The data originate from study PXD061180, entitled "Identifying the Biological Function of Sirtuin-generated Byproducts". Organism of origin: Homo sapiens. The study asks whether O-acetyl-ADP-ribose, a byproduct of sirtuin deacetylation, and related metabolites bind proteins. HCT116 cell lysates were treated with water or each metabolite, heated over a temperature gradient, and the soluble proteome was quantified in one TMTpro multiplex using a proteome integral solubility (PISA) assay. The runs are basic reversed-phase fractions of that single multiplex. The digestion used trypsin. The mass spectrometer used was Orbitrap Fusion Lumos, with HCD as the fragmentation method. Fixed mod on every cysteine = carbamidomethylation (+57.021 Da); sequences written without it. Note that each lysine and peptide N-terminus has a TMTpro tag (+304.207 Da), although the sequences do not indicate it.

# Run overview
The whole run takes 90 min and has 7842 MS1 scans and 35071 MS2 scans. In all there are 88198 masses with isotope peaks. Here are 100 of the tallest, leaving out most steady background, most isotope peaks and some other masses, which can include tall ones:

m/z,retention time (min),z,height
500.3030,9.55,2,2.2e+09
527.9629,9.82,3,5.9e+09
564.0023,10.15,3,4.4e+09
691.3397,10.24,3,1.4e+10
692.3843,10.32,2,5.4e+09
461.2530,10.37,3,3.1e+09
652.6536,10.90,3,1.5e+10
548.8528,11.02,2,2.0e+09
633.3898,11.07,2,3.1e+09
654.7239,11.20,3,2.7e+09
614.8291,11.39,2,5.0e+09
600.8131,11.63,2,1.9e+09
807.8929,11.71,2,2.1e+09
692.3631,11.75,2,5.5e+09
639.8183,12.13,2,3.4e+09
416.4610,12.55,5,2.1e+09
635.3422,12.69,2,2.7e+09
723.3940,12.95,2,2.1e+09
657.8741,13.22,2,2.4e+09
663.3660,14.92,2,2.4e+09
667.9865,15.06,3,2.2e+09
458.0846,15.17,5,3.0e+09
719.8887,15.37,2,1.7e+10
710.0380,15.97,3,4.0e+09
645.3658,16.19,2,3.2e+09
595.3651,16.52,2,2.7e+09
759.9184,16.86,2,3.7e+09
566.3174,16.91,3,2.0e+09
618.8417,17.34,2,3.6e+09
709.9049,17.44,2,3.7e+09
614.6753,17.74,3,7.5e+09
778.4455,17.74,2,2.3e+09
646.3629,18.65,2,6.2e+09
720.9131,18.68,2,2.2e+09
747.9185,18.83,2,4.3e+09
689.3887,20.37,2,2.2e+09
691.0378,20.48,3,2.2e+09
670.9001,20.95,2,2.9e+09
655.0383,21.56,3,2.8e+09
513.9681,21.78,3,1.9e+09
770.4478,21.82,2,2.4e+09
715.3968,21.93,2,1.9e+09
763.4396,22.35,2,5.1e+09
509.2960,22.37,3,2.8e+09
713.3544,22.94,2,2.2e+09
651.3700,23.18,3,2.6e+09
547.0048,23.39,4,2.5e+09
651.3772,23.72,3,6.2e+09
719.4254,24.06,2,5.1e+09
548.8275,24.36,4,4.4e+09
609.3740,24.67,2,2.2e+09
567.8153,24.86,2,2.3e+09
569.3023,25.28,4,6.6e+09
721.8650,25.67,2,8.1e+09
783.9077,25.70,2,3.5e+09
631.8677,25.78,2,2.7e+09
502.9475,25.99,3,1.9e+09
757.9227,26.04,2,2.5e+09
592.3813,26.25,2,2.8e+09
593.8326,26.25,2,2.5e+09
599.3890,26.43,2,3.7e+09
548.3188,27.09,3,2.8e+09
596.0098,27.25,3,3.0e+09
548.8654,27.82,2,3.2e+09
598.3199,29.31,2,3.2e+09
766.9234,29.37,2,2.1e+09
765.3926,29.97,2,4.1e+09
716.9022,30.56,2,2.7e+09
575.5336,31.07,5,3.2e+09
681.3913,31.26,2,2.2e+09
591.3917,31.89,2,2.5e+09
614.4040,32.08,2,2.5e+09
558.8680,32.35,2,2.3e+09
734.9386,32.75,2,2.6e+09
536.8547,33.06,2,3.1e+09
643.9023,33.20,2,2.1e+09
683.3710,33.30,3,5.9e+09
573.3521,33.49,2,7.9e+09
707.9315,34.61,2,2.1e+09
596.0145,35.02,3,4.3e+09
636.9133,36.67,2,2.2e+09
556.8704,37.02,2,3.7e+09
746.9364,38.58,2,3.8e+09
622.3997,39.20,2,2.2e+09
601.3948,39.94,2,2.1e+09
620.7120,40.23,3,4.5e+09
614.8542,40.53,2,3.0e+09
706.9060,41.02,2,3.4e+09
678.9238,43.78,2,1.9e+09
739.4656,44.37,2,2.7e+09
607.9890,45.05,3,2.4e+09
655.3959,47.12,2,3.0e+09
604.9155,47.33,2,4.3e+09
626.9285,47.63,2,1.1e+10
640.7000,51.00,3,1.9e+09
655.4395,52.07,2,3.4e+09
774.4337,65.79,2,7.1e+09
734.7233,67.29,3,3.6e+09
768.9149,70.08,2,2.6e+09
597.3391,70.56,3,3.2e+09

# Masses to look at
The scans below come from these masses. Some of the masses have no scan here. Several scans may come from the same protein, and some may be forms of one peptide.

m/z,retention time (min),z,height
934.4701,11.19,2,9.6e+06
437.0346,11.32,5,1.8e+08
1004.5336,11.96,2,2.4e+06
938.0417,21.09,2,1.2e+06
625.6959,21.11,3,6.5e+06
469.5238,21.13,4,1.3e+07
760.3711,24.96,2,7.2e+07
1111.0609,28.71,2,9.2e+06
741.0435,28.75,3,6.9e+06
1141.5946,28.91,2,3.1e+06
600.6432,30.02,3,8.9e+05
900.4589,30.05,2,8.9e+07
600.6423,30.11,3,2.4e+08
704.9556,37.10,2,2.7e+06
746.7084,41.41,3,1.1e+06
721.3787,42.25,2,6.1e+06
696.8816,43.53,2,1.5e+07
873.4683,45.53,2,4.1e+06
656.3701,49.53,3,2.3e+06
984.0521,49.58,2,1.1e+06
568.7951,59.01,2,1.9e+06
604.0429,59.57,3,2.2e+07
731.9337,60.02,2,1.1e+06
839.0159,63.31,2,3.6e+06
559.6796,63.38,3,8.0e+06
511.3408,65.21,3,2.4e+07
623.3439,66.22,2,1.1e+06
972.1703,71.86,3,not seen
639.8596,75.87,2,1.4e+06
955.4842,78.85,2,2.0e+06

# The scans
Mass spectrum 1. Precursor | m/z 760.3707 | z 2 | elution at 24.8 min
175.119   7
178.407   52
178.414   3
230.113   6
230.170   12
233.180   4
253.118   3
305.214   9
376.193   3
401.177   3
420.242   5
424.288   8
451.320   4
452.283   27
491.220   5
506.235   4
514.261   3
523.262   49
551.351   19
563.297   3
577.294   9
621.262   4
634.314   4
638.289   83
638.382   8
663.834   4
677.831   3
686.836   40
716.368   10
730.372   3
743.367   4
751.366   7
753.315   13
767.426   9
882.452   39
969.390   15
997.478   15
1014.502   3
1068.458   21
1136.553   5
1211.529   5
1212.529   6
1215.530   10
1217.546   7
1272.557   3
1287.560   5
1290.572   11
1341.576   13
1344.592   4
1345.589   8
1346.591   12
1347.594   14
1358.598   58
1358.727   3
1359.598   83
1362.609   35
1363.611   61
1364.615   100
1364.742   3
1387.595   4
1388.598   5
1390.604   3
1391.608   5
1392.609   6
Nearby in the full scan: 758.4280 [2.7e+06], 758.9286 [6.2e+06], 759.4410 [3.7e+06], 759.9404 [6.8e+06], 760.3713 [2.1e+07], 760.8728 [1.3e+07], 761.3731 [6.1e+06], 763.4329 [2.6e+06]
Interpretation: FVSEDDRNSF (99%)
Source protein: Heat shock 70 kDa protein 4 (HSPA4, P34932)
Assignments: y2 253.12, y4 523.26, y5 638.29, y6 753.32, y8 969.39, y9 1068.46, b1 452.28, b2 551.35, b3 638.38, b4 767.43, b5 882.45, b6 997.48, b7 2+ 577.29, b8 2+ 634.31, b9 2+ 677.83, y4-NH3 506.24, y5-NH3 621.26, b7-NH3 1136.55, a1 424.29, precursor-H2O 2+ 751.37, whole tag 305.21

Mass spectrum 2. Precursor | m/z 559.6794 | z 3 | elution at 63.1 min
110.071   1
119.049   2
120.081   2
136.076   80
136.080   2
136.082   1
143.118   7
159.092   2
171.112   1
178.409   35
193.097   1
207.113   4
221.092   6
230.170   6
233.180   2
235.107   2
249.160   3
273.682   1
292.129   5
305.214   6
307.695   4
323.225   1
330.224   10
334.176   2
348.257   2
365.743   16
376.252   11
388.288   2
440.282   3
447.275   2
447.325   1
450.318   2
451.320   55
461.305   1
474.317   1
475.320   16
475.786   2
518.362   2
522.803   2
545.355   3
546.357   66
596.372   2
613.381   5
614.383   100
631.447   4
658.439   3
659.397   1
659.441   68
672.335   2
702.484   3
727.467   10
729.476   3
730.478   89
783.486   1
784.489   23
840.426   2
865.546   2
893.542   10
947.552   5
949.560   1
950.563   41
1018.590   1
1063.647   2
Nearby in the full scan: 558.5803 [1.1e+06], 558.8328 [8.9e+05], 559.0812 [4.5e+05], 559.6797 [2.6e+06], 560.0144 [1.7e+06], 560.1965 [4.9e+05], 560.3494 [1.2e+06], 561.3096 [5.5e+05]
Interpretation: AVALAYGIYK (99%)
Source protein: Heat shock 70 kDa protein 4 (HSPA4, P34932) (or a close relative)
Assignments: y1 451.32, y2 614.38, y2 2+ 307.70, y3 727.47, y4 784.49, y5 947.55, y6 1018.59, b1 376.25, b2 475.32, b3 546.36, b4 659.44, b5 730.48, b6 893.54, b7 950.56, b8 1063.65, y2-H2O 596.37, a1 348.26, a2 447.33, a3 518.36, a4 631.45, a5 702.48, a6 865.55, internal VA-CO 143.12, internal VA 171.11, internal YG-CO 193.10, internal AY-CO 207.11, internal YG 221.09, internal AY 235.11, internal AYG 292.13, internal YGI 334.18, Imm-Y 136.08, whole tag 305.21

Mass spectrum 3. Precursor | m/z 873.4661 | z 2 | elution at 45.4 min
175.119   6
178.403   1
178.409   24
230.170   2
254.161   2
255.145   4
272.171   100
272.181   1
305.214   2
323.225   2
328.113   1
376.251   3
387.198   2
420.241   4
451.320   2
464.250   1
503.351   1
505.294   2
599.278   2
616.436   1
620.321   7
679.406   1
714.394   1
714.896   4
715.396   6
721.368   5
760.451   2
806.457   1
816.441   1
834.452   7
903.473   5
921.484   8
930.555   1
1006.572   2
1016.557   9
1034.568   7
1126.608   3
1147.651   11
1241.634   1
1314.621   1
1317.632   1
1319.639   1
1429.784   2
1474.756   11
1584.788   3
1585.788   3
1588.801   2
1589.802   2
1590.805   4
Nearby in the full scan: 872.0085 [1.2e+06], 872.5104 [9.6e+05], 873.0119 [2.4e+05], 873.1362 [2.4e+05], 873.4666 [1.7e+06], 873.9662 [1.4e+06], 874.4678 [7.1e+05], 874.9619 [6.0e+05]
Interpretation: AEDTISILPDDPR (99%)
Source protein: Protein Churchill (CHURC1, Q8WUH1)
Assignments: y1 175.12, y2 272.17, y3 387.20, y5 599.28, y10 1126.61, y11 1241.63, b1 376.25, b2 505.29, b3 620.32, b4 721.37, b5 834.45, b6 921.48, b7 1034.57, b8 1147.65, b11 1474.76, y2-H2O 254.16, y2-NH3 255.15, b5-H2O 816.44, b6-H2O 903.47, b7-H2O 1016.56, a5 806.46, a7 1006.57, internal PDD 328.11, whole tag 305.21

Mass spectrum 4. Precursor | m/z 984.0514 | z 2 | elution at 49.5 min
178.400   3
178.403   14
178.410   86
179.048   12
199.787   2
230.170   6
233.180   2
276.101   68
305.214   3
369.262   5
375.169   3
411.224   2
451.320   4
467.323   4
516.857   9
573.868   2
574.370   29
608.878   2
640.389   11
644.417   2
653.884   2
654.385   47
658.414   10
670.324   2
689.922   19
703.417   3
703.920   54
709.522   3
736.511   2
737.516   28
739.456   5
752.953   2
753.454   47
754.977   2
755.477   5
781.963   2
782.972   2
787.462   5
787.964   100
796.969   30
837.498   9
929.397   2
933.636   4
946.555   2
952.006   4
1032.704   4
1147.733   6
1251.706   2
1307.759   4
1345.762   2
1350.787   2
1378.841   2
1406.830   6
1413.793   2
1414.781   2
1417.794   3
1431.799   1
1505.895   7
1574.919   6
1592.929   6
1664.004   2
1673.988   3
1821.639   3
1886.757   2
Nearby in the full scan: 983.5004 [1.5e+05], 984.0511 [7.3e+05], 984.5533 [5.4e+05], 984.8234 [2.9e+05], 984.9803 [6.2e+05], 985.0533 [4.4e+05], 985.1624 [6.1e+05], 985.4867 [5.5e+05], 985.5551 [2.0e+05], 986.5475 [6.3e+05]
Interpretation: KPVVDCVVSVPC (99%)
Source protein: Heat shock 70 kDa protein 4 (HSPA4, P34932)
Assignments: y1 179.05, y2 276.10, y3 375.17, b1 737.52, b3 933.64, b4 1032.70, b5 1147.73, b6 1307.76, b6 2+ 654.39, b7 1406.83, b7 2+ 703.92, b8 1505.90, b8 2+ 753.45, b9 1592.93, b9 2+ 796.97, b9-H2O 1574.92, b9-H2O 2+ 787.96, b10-H2O 1673.99, b10-H2O 2+ 837.50, a1 709.52, a7 1378.84, internal PVVD 411.22, internal PVVDCV 670.32, whole tag 305.21

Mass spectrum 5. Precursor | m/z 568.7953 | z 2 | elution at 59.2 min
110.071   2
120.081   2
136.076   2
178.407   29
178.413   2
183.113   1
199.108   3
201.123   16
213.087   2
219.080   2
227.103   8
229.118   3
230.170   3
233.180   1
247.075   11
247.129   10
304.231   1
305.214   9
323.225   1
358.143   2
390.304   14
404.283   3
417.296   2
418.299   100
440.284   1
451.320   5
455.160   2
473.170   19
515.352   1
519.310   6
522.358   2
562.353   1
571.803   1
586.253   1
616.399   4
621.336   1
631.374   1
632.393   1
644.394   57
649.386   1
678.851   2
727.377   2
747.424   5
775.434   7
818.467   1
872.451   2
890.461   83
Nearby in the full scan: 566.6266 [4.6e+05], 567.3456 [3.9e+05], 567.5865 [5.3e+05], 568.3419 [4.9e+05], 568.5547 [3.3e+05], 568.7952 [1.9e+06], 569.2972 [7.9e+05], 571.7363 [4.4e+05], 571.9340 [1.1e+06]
Interpretation: LPEMDID (90%)
Source protein: Heat shock 70 kDa protein 4 (HSPA4, P34932)
Assignments: y2 247.13, b1 418.30, b2 515.35, b3 644.39, b4 775.43, b5 890.46, y2-H2O 229.12, b5-H2O 872.45, a1 390.30, a3 616.40, internal PE-CO 199.11, internal MD-CO 219.08, internal PE 227.10, internal MD 247.08, internal PEM 358.14, internal PEMD 473.17, internal PEMDI 586.25, whole tag 305.21

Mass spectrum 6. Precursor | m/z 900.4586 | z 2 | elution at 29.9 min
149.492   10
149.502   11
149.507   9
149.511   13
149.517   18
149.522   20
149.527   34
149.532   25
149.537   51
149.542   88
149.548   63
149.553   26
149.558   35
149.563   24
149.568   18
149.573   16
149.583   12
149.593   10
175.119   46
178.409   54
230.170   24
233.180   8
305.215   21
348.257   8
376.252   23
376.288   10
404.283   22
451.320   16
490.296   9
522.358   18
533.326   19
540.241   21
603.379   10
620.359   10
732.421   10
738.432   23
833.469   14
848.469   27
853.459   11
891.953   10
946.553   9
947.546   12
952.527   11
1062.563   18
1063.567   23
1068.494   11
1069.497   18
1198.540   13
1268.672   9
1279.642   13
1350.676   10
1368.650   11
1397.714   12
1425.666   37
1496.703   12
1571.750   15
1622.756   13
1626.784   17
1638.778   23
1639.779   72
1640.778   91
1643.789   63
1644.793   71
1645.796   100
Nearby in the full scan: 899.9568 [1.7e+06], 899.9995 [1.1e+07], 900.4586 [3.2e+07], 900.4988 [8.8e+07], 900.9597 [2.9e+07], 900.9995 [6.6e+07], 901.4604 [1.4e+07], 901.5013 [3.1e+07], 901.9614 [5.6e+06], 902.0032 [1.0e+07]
Interpretation: AGGIETIANEYSDR (90%)
Source protein: Heat shock 70 kDa protein 4 (HSPA4, P34932)
Assignments: y1 175.12, y4 540.24, y9 1068.49, b1 376.25, b3 490.30, b4 603.38, b5 732.42, b6 833.47, b7 946.55, a1 348.26, precursor-NH3 2+ 891.95, whole tag 305.22

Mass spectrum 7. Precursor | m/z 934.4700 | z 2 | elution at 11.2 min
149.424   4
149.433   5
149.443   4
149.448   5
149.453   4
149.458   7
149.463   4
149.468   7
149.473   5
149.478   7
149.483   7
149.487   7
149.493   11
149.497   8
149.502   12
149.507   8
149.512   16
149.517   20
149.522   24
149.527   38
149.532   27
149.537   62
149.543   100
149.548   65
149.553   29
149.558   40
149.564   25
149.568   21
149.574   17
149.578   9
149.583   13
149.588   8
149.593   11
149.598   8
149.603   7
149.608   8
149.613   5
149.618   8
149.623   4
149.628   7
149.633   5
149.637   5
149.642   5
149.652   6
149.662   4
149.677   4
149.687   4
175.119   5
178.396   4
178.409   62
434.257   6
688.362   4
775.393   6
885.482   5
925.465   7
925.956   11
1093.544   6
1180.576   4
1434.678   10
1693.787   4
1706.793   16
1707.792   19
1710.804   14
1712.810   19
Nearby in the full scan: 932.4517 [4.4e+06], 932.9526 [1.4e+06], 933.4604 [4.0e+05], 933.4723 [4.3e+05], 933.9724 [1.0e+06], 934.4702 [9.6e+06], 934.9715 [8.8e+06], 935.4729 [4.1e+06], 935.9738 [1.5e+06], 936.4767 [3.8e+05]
Interpretation: ESSANNSVSPSESLR (90%)
Source protein: Transducin-like enhancer protein 3 (TLE3, Q04726)
Assignments: y1 175.12, y6 688.36, y7 775.39, y14 1434.68, b1 434.26, b8 1093.54, b9 1180.58, precursor-H2O 2+ 925.47, precursor-NH3 2+ 925.96

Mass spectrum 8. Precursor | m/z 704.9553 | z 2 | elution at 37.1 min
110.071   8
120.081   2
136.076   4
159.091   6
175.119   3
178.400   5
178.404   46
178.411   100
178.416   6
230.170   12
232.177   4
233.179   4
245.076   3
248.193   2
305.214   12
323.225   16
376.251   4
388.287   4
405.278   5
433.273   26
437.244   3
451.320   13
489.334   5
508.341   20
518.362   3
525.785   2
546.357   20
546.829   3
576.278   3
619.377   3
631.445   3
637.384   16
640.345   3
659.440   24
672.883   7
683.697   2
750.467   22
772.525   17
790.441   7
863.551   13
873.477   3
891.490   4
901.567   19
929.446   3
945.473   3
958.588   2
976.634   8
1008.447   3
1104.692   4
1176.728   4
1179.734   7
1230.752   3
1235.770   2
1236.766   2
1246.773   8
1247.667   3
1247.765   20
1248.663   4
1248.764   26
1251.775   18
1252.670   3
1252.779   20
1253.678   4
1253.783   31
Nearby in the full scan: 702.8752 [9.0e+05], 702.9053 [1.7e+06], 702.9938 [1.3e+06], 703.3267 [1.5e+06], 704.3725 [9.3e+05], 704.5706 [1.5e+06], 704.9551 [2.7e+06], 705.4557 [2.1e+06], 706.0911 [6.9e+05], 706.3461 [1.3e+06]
Interpretation: QLILEGK (99%)
Source protein: Probable ATP-dependent RNA helicase DDX49 (DDX49, Q9Y6V7)
Assignments: y1 451.32, y2 508.34, y3 637.38, y4 750.47, y5 863.55, y6 976.63, b1 433.27, b2 546.36, b3 659.44, b4 772.53, b5 901.57, b6 958.59, y3-H2O 619.38, a1 405.28, a2 518.36, a3 631.45, whole tag 305.21

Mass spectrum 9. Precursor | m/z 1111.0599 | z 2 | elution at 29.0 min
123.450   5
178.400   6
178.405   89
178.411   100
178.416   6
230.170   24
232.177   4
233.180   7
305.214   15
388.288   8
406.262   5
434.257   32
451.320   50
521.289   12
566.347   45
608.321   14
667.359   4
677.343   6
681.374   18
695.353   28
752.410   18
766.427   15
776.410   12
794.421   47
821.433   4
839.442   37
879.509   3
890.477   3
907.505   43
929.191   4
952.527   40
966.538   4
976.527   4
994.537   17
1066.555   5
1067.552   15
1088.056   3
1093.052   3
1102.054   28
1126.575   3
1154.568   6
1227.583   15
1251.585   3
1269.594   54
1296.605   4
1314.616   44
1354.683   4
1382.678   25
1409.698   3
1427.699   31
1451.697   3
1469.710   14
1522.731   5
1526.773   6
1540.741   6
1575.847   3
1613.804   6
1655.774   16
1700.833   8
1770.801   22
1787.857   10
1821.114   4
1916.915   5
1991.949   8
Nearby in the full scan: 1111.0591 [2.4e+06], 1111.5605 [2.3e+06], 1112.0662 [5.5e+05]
Interpretation: ESSSVLSCDISADDK (99%)
Source protein: Transducin-like enhancer protein 3 (TLE3, Q04726)
Assignments: y1 451.32, y2 566.35, y3 681.37, y4 752.41, y5 839.44, y6 952.53, y7 1067.55, y8 1227.58, y9 1314.62, y10 1427.70, y11 1526.77, y12 1613.80, y13 1700.83, y14 1787.86, b1 434.26, b2 521.29, b3 608.32, b4 695.35, b5 794.42, b6 907.51, b7 994.54, b8 1154.57, b9 1269.59, b10 1382.68, b11 1469.71, b12 1540.74, b13 1655.77, b14 1770.80, y5-H2O 821.43, y9-H2O 1296.61, y10-H2O 1409.70, b4-H2O 677.34, b5-H2O 776.41, b7-H2O 976.53, b9-H2O 1251.59, b11-H2O 1451.70, b12-H2O 1522.73, a1 406.26, a4 667.36, a5 766.43, a6 879.51, a7 966.54, a8 1126.58, a10 1354.68, precursor-H2O 2+ 1102.05, whole tag 305.21

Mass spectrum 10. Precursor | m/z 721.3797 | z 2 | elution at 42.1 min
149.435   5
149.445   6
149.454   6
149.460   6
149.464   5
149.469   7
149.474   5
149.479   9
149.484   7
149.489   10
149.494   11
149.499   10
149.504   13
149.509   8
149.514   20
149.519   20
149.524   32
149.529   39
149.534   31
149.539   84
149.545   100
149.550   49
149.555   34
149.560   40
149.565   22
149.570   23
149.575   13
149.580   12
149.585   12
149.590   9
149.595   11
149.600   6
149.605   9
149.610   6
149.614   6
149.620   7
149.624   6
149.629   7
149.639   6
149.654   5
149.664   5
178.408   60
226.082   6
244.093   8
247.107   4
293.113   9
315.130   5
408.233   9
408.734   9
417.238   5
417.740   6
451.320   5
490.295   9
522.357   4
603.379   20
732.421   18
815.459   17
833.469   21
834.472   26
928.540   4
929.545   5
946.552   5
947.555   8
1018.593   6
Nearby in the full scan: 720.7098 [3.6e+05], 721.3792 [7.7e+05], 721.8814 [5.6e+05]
Relative to scan 6, this peptide measures about 358.16 Da lighter. The peaks in common include that scan's b3, b4, b5, b6 and b7.
Interpretation: AGGIETIANEY (80%)
Source protein: Heat shock 70 kDa protein 4 (HSPA4, P34932), if the peptide is right
Assignments: b3 490.30, b4 603.38, b5 732.42, b6 833.47, b7 946.55, y2-H2O 293.11, b6-H2O 815.46, b7-H2O 928.54

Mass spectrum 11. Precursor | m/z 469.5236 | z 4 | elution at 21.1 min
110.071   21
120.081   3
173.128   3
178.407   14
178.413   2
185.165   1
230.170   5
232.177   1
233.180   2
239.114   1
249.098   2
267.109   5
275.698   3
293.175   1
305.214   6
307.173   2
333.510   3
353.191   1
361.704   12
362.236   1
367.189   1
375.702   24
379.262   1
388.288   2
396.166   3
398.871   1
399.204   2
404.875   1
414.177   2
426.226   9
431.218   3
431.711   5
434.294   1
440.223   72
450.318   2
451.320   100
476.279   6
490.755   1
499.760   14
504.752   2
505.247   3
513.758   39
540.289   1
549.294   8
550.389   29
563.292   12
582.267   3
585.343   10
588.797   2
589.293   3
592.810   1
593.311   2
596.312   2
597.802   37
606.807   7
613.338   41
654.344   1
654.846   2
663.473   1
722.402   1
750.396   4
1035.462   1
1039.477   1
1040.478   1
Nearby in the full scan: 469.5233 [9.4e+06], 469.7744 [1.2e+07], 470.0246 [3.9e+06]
Interpretation: GNHHEFVSLVK (99%)
Source protein: Vacuolar protein sorting-associated protein 26B (VPS26B, Q4G0F5)
Assignments: y1 451.32, y2 550.39, y2 2+ 275.70, y3 663.47, b1 362.24, b2 476.28, b3 613.34, b3 2+ 307.17, b4 750.40, b4 2+ 375.70, b5 2+ 440.22, b6 2+ 513.76, b7 2+ 563.29, b8 2+ 606.81, b8 3+ 404.88, y1-NH3 434.29, b3-NH3 596.31, b4-NH3 2+ 367.19, b5-H2O 2+ 431.22, b5-NH3 2+ 431.71, b6-H2O 2+ 504.75, b6-NH3 2+ 505.25, b8-H2O 2+ 597.80, b9-H2O 2+ 654.34, a3 585.34, a4 722.40, internal HE-CO 239.11, internal HE-H2O 249.10, internal HE 267.11, internal HEF-H2O 396.17, internal HEF 414.18, Imm-H 110.07, Imm-F 120.08, whole tag 305.21, b9-H2O 2+ isotope 654.85

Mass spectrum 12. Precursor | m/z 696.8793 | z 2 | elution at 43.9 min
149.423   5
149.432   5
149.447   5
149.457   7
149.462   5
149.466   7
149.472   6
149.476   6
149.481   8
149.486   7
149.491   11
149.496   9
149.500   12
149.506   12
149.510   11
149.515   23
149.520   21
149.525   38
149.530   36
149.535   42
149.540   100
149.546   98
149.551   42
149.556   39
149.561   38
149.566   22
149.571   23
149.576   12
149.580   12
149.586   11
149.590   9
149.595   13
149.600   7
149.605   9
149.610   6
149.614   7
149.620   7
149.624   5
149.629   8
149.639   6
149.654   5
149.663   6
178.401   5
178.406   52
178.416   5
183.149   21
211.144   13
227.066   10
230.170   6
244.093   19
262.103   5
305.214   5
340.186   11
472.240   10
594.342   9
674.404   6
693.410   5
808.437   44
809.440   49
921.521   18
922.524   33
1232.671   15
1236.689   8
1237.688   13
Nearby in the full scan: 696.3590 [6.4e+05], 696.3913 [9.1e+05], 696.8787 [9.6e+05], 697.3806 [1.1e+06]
Interpretation: TSTVDLPIEN (60%)
Source protein: Heat shock 70 kDa protein 4 (HSPA4, P34932), if the peptide is right
Assignments: y2 262.10, y4 472.24, b3 594.34, b4 693.41, b5 808.44, b6 921.52, y2-H2O 244.09, whole tag 305.21

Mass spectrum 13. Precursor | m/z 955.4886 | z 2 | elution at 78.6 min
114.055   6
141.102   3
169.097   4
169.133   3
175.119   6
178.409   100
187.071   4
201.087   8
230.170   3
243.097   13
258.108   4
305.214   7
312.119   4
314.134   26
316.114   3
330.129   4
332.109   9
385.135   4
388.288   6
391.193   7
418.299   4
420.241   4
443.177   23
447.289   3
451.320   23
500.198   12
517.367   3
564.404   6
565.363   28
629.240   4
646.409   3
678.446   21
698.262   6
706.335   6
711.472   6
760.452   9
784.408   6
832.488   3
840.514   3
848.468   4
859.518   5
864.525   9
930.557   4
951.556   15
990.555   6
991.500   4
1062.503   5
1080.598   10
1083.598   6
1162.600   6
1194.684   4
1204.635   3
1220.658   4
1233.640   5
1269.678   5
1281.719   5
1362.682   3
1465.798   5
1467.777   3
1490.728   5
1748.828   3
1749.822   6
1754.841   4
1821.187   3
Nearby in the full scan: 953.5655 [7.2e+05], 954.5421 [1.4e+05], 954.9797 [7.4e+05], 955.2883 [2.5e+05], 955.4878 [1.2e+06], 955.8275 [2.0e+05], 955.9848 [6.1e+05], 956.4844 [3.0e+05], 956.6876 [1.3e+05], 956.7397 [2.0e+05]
Interpretation: DLLSDLQDISDSER (90%)
Source protein: Cyclin-dependent kinase 11A (CDK11A, Q9UQ88) (or a close relative)
Assignments: y1 175.12, y3 391.19, y6 706.34, y9 1062.50, y13 1490.73, b1 420.24, b3 646.41, b5 848.47, b8 1204.64, whole tag 305.21

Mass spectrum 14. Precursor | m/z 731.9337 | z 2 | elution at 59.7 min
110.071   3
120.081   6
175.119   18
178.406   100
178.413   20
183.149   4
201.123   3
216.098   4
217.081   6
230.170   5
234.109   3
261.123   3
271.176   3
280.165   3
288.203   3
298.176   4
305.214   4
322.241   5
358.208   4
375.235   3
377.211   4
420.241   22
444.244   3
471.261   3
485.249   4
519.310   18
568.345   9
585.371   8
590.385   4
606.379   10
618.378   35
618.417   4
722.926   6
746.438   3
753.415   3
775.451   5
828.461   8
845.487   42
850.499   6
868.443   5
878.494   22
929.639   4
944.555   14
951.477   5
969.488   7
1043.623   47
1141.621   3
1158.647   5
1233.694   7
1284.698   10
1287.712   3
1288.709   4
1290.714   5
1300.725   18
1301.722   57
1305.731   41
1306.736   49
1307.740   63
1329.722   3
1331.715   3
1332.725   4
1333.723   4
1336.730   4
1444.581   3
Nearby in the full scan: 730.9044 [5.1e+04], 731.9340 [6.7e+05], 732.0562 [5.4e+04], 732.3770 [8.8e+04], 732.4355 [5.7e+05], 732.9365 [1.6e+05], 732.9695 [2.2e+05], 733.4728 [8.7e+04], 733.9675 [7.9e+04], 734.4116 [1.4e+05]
Interpretation: DVVPYPISLR (99%)
Source protein: Heat shock 70 kDa protein 4 (HSPA4, P34932)
Assignments: y1 175.12, y2 288.20, y3 375.24, y5 585.37, y7 845.49, y8 944.56, y9 1043.62, b1 420.24, b2 519.31, b3 618.38, b5 878.49, y2-NH3 271.18, y3-NH3 358.21, y5-NH3 568.35, y7-NH3 828.46, a3 590.39, a5 850.50, precursor-H2O 2+ 722.93, internal PIS-H2O 280.17, internal PIS 298.18, internal PYPI 471.26, whole tag 305.21

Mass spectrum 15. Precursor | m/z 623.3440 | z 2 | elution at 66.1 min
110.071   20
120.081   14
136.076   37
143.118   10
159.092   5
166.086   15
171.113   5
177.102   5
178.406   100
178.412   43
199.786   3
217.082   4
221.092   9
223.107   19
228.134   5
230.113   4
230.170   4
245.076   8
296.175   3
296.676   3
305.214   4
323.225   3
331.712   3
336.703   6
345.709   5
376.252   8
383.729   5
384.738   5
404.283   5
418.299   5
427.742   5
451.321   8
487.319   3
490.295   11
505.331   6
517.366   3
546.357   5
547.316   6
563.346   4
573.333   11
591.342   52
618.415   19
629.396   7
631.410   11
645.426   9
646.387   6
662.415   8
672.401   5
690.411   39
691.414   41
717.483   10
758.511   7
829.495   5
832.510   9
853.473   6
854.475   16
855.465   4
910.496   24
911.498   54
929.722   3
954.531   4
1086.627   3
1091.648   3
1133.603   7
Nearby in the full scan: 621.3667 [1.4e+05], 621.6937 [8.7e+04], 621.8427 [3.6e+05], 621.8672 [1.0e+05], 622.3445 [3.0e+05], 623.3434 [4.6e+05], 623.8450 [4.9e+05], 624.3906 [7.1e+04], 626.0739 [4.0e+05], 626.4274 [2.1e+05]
Interpretation: ANTVYGLGF (99%)
Source protein: Homer protein homolog 1 (HOMER1, Q86YM7) (or a close relative)
Assignments: y1 166.09, y2 223.11, b1 376.25, b2 490.30, b3 591.34, b4 690.41, b5 853.47, b6 910.50, b3-H2O 573.33, b4-H2O 672.40, a3 563.35, a4 662.42, internal GLG 228.13, Imm-F 120.08, Imm-Y 136.08, whole tag 305.21

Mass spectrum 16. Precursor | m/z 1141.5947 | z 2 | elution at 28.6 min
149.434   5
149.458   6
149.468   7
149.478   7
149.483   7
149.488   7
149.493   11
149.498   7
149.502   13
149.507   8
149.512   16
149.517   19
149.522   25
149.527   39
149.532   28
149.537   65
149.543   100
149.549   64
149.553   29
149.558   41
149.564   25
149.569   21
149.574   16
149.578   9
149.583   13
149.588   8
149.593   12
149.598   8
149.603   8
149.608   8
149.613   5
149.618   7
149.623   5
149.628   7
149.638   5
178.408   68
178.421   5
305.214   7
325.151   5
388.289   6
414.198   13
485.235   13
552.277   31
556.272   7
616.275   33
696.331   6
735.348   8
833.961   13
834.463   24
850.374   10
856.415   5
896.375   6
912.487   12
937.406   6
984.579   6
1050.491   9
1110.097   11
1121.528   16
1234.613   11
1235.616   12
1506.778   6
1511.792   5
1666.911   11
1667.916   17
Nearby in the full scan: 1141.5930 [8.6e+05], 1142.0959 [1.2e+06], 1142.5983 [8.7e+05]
Interpretation: GEEDDSLAIKP(ox)PQQM (20%); or GEEDDSLAIKPP(ox)QQM (20%); or GEEDDSLAIKPPQQM(ox) (20%)
The fragments leave the site open.
Source protein: Cyclin-dependent kinase 11A (CDK11A, Q9UQ88) (or a close relative), if the peptide is right
Assignments, assuming the first: y5 616.28, b4 735.35, b5 850.37, b6 937.41, b7 1050.49, b8 1121.53, b9 1234.61, b10 1666.91, b10 2+ 833.96, whole tag 305.21, b10 2+ isotope 834.46, b9 isotope 1235.62, b10 isotope 1667.92

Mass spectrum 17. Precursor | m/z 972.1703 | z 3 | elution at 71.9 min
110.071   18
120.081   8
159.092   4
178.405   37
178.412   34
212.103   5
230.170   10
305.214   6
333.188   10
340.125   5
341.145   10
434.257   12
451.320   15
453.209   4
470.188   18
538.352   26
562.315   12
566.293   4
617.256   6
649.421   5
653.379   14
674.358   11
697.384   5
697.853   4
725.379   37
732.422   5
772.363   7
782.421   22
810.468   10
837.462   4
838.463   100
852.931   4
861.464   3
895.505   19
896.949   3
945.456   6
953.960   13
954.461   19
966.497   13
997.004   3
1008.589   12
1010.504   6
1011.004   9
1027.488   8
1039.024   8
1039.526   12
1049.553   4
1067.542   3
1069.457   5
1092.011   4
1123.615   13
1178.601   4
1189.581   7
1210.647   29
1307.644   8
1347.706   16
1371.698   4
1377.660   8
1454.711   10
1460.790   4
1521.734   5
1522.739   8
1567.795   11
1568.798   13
Interpretation: EQYIPNEEFLHSDLLEDSK (99%)
Source protein: Arylamine N-acetyltransferase 1 (NAT1, P18440)
Assignments: y1 451.32, y2 538.35, y3 653.38, y4 782.42, y5 895.51, y6 1008.59, y7 1123.62, y8 1210.65, y9 1347.71, y9 2+ 674.36, y10 1460.79, y15 2+ 1039.02, b1 434.26, b2 562.32, b3 725.38, b4 838.46, b6 1049.55, b7 1178.60, b8 1307.64, b9 1454.71, b10 1567.80, b11 2+ 852.93, b13 2+ 953.96, b14 2+ 1010.50, b13-NH3 2+ 945.46, a3 697.38, a4 810.47, precursor-NH3 3+ 966.50, internal PN 212.10, internal HSD 340.13, internal PNE 341.15, internal LHSD 453.21, internal PNEE 470.19, internal PNEEF 617.26, Imm-H 110.07, Imm-F 120.08, whole tag 305.21, b13 2+ isotope 954.46, b14 2+ isotope 1011.00, y15 2+ isotope 1039.53, b10 isotope 1568.80

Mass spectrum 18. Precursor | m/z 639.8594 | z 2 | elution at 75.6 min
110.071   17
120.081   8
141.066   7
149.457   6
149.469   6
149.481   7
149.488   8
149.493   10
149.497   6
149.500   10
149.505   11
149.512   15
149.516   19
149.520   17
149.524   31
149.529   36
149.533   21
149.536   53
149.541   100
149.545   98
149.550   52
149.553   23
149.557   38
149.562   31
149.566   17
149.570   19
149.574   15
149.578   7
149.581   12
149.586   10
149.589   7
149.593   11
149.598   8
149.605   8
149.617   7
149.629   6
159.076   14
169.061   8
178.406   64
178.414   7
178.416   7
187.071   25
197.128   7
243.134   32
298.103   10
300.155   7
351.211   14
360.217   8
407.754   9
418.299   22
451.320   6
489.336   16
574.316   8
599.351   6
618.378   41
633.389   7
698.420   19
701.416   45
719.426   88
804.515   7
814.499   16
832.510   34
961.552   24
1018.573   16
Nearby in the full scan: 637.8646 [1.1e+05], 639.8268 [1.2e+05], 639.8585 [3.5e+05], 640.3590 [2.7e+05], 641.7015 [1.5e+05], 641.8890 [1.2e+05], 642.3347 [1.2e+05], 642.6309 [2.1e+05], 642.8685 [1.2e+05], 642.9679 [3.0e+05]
Interpretation: LAETLEGEL (99%)
Source protein: Calcium channel flower homolog (CACFD1, Q9UGQ2)
Assignments: b1 418.30, b2 489.34, b3 618.38, b4 719.43, b5 832.51, b6 961.55, b7 1018.57, y2-H2O 243.13, y3-H2O 300.16, b4-H2O 701.42, b5-H2O 814.50, a5 804.52

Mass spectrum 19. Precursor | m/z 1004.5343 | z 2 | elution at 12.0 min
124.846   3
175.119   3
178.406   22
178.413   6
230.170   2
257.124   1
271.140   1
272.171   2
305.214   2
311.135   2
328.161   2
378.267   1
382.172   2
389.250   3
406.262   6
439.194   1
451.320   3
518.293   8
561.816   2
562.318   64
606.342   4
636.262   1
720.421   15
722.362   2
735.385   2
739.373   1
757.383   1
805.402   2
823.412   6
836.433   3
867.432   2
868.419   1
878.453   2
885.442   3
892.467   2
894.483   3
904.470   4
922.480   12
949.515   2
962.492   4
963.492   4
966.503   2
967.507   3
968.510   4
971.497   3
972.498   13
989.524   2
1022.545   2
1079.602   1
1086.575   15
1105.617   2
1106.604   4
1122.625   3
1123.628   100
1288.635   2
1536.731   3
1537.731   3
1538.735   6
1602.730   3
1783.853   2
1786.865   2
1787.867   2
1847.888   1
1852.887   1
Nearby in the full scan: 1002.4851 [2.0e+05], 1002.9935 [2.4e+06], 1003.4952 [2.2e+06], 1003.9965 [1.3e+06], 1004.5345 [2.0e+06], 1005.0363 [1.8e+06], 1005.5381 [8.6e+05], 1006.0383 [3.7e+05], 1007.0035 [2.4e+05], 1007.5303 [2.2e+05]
Interpretation: SSENTVPPGDPGDK (90%)
Source protein: Synergin gamma (SYNRG, Q9UMZ2)
Assignments: y1 451.32, y4 720.42, y6 892.47, y7 989.52, y8 1086.58, b4 722.36, b5 823.41, b6 922.48, b10 1288.64, y3-NH3 606.34, y7-NH3 972.50, b5-H2O 805.40, b6-H2O 904.47, a6 894.48, whole tag 305.21

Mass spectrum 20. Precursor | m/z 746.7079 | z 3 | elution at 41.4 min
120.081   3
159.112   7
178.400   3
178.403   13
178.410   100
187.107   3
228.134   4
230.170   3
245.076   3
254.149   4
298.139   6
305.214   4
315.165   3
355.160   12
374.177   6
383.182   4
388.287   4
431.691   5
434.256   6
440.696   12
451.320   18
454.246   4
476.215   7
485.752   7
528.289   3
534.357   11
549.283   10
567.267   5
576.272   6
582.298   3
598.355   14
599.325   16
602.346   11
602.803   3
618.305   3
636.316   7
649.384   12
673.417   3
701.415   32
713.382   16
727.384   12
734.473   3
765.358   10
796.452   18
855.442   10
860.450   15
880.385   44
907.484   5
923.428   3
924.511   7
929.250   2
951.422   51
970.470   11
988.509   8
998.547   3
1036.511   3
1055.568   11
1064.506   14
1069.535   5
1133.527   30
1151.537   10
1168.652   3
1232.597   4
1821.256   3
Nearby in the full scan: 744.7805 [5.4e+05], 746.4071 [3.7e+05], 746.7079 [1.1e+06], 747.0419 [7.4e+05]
Interpretation: EDSEDALSVQFDM(ox)K (99%)
Source protein: Synergin gamma (SYNRG, Q9UMZ2)
Assignments: y1 451.32, y2 598.36, y3 713.38, y4 860.45, y5 988.51, b1 434.26, b2 549.28, b3 636.32, b4 765.36, b5 880.39, b6 951.42, b7 1064.51, b8 1151.54, y2-CH4SO 534.36, y3-CH4SO 649.38, y4-CH4SO 796.45, y5-CH4SO 924.51, y5-H2O 2+ 485.75, b3-H2O 618.31, b8-H2O 1133.53, b9-H2O 1232.60, a6 923.43, a7 1036.51, internal SVQ 315.17, Imm-F 120.08, whole tag 305.21

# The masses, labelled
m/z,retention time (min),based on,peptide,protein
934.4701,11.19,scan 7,ESSANNSVSPSESLR,TLE3
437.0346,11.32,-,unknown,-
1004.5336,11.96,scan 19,SSENTVPPGDPGDK,SYNRG
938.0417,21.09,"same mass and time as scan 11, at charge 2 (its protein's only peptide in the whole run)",GNHHEFVSLVK,VPS26B (rests on one peptide)
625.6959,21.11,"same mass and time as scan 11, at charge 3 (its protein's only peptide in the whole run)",GNHHEFVSLVK,VPS26B (rests on one peptide)
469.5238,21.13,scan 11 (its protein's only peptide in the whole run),GNHHEFVSLVK,VPS26B (rests on one peptide)
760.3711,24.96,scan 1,FVSEDDRNSF,HSPA4
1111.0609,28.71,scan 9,ESSSVLSCDISADDK,TLE3
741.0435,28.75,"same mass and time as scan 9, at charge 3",ESSSVLSCDISADDK,TLE3
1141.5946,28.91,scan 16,GEEDDSLAIKP(ox)PQQM (only a guess),"CDK11A (or a close relative), if the peptide is right"
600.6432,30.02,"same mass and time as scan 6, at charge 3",AGGIETIANEYSDR,HSPA4
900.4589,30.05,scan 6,AGGIETIANEYSDR,HSPA4
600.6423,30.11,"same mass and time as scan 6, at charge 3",AGGIETIANEYSDR,HSPA4
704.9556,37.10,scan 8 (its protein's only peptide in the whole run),QLILEGK,DDX49 (rests on one peptide)
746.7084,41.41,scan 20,EDSEDALSVQFDM(ox)K,SYNRG
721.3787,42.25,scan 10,AGGIETIANEY (uncertain),"HSPA4, if the peptide is right"
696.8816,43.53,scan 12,TSTVDLPIEN (uncertain),"HSPA4, if the peptide is right"
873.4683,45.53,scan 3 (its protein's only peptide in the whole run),AEDTISILPDDPR,CHURC1 (rests on one peptide)
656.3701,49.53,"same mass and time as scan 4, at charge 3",KPVVDCVVSVPC,HSPA4
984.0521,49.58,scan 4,KPVVDCVVSVPC,HSPA4
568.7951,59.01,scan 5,LPEMDID,HSPA4
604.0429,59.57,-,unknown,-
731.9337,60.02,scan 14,DVVPYPISLR,HSPA4
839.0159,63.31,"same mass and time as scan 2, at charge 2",AVALAYGIYK,HSPA4 (or a close relative)
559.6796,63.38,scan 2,AVALAYGIYK,HSPA4 (or a close relative)
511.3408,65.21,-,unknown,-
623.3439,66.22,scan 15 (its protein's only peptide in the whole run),ANTVYGLGF,HOMER1 (or a close relative) (rests on one peptide)
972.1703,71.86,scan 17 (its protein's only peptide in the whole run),EQYIPNEEFLHSDLLEDSK,NAT1 (rests on one peptide)
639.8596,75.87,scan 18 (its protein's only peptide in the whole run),LAETLEGEL,CACFD1 (rests on one peptide)
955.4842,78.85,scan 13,DLLSDLQDISDSER,CDK11A (or a close relative)

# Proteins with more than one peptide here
- Scans 1, 2, 4, 5, 6 and 14: 6 peptides of Heat shock 70 kDa protein 4 (HSPA4, P34932). These scans cover residues 20-33, 135-146, 176-185, 396-405, 639-648 and 834-840 of its 840 residues. 1 of the peptides could also come from a close relative. Scans 10 and 12 may belong here too.
- Scans 7 and 9: 2 peptides of Transducin-like enhancer protein 3 (TLE3, Q04726). These scans cover residues 195-209 and 740-754 of its 772 residues.
- Scans 19 and 20: 2 peptides of Synergin gamma (SYNRG, Q9UMZ2). These scans cover residues 525-538 and 826-839 of its 1314 residues.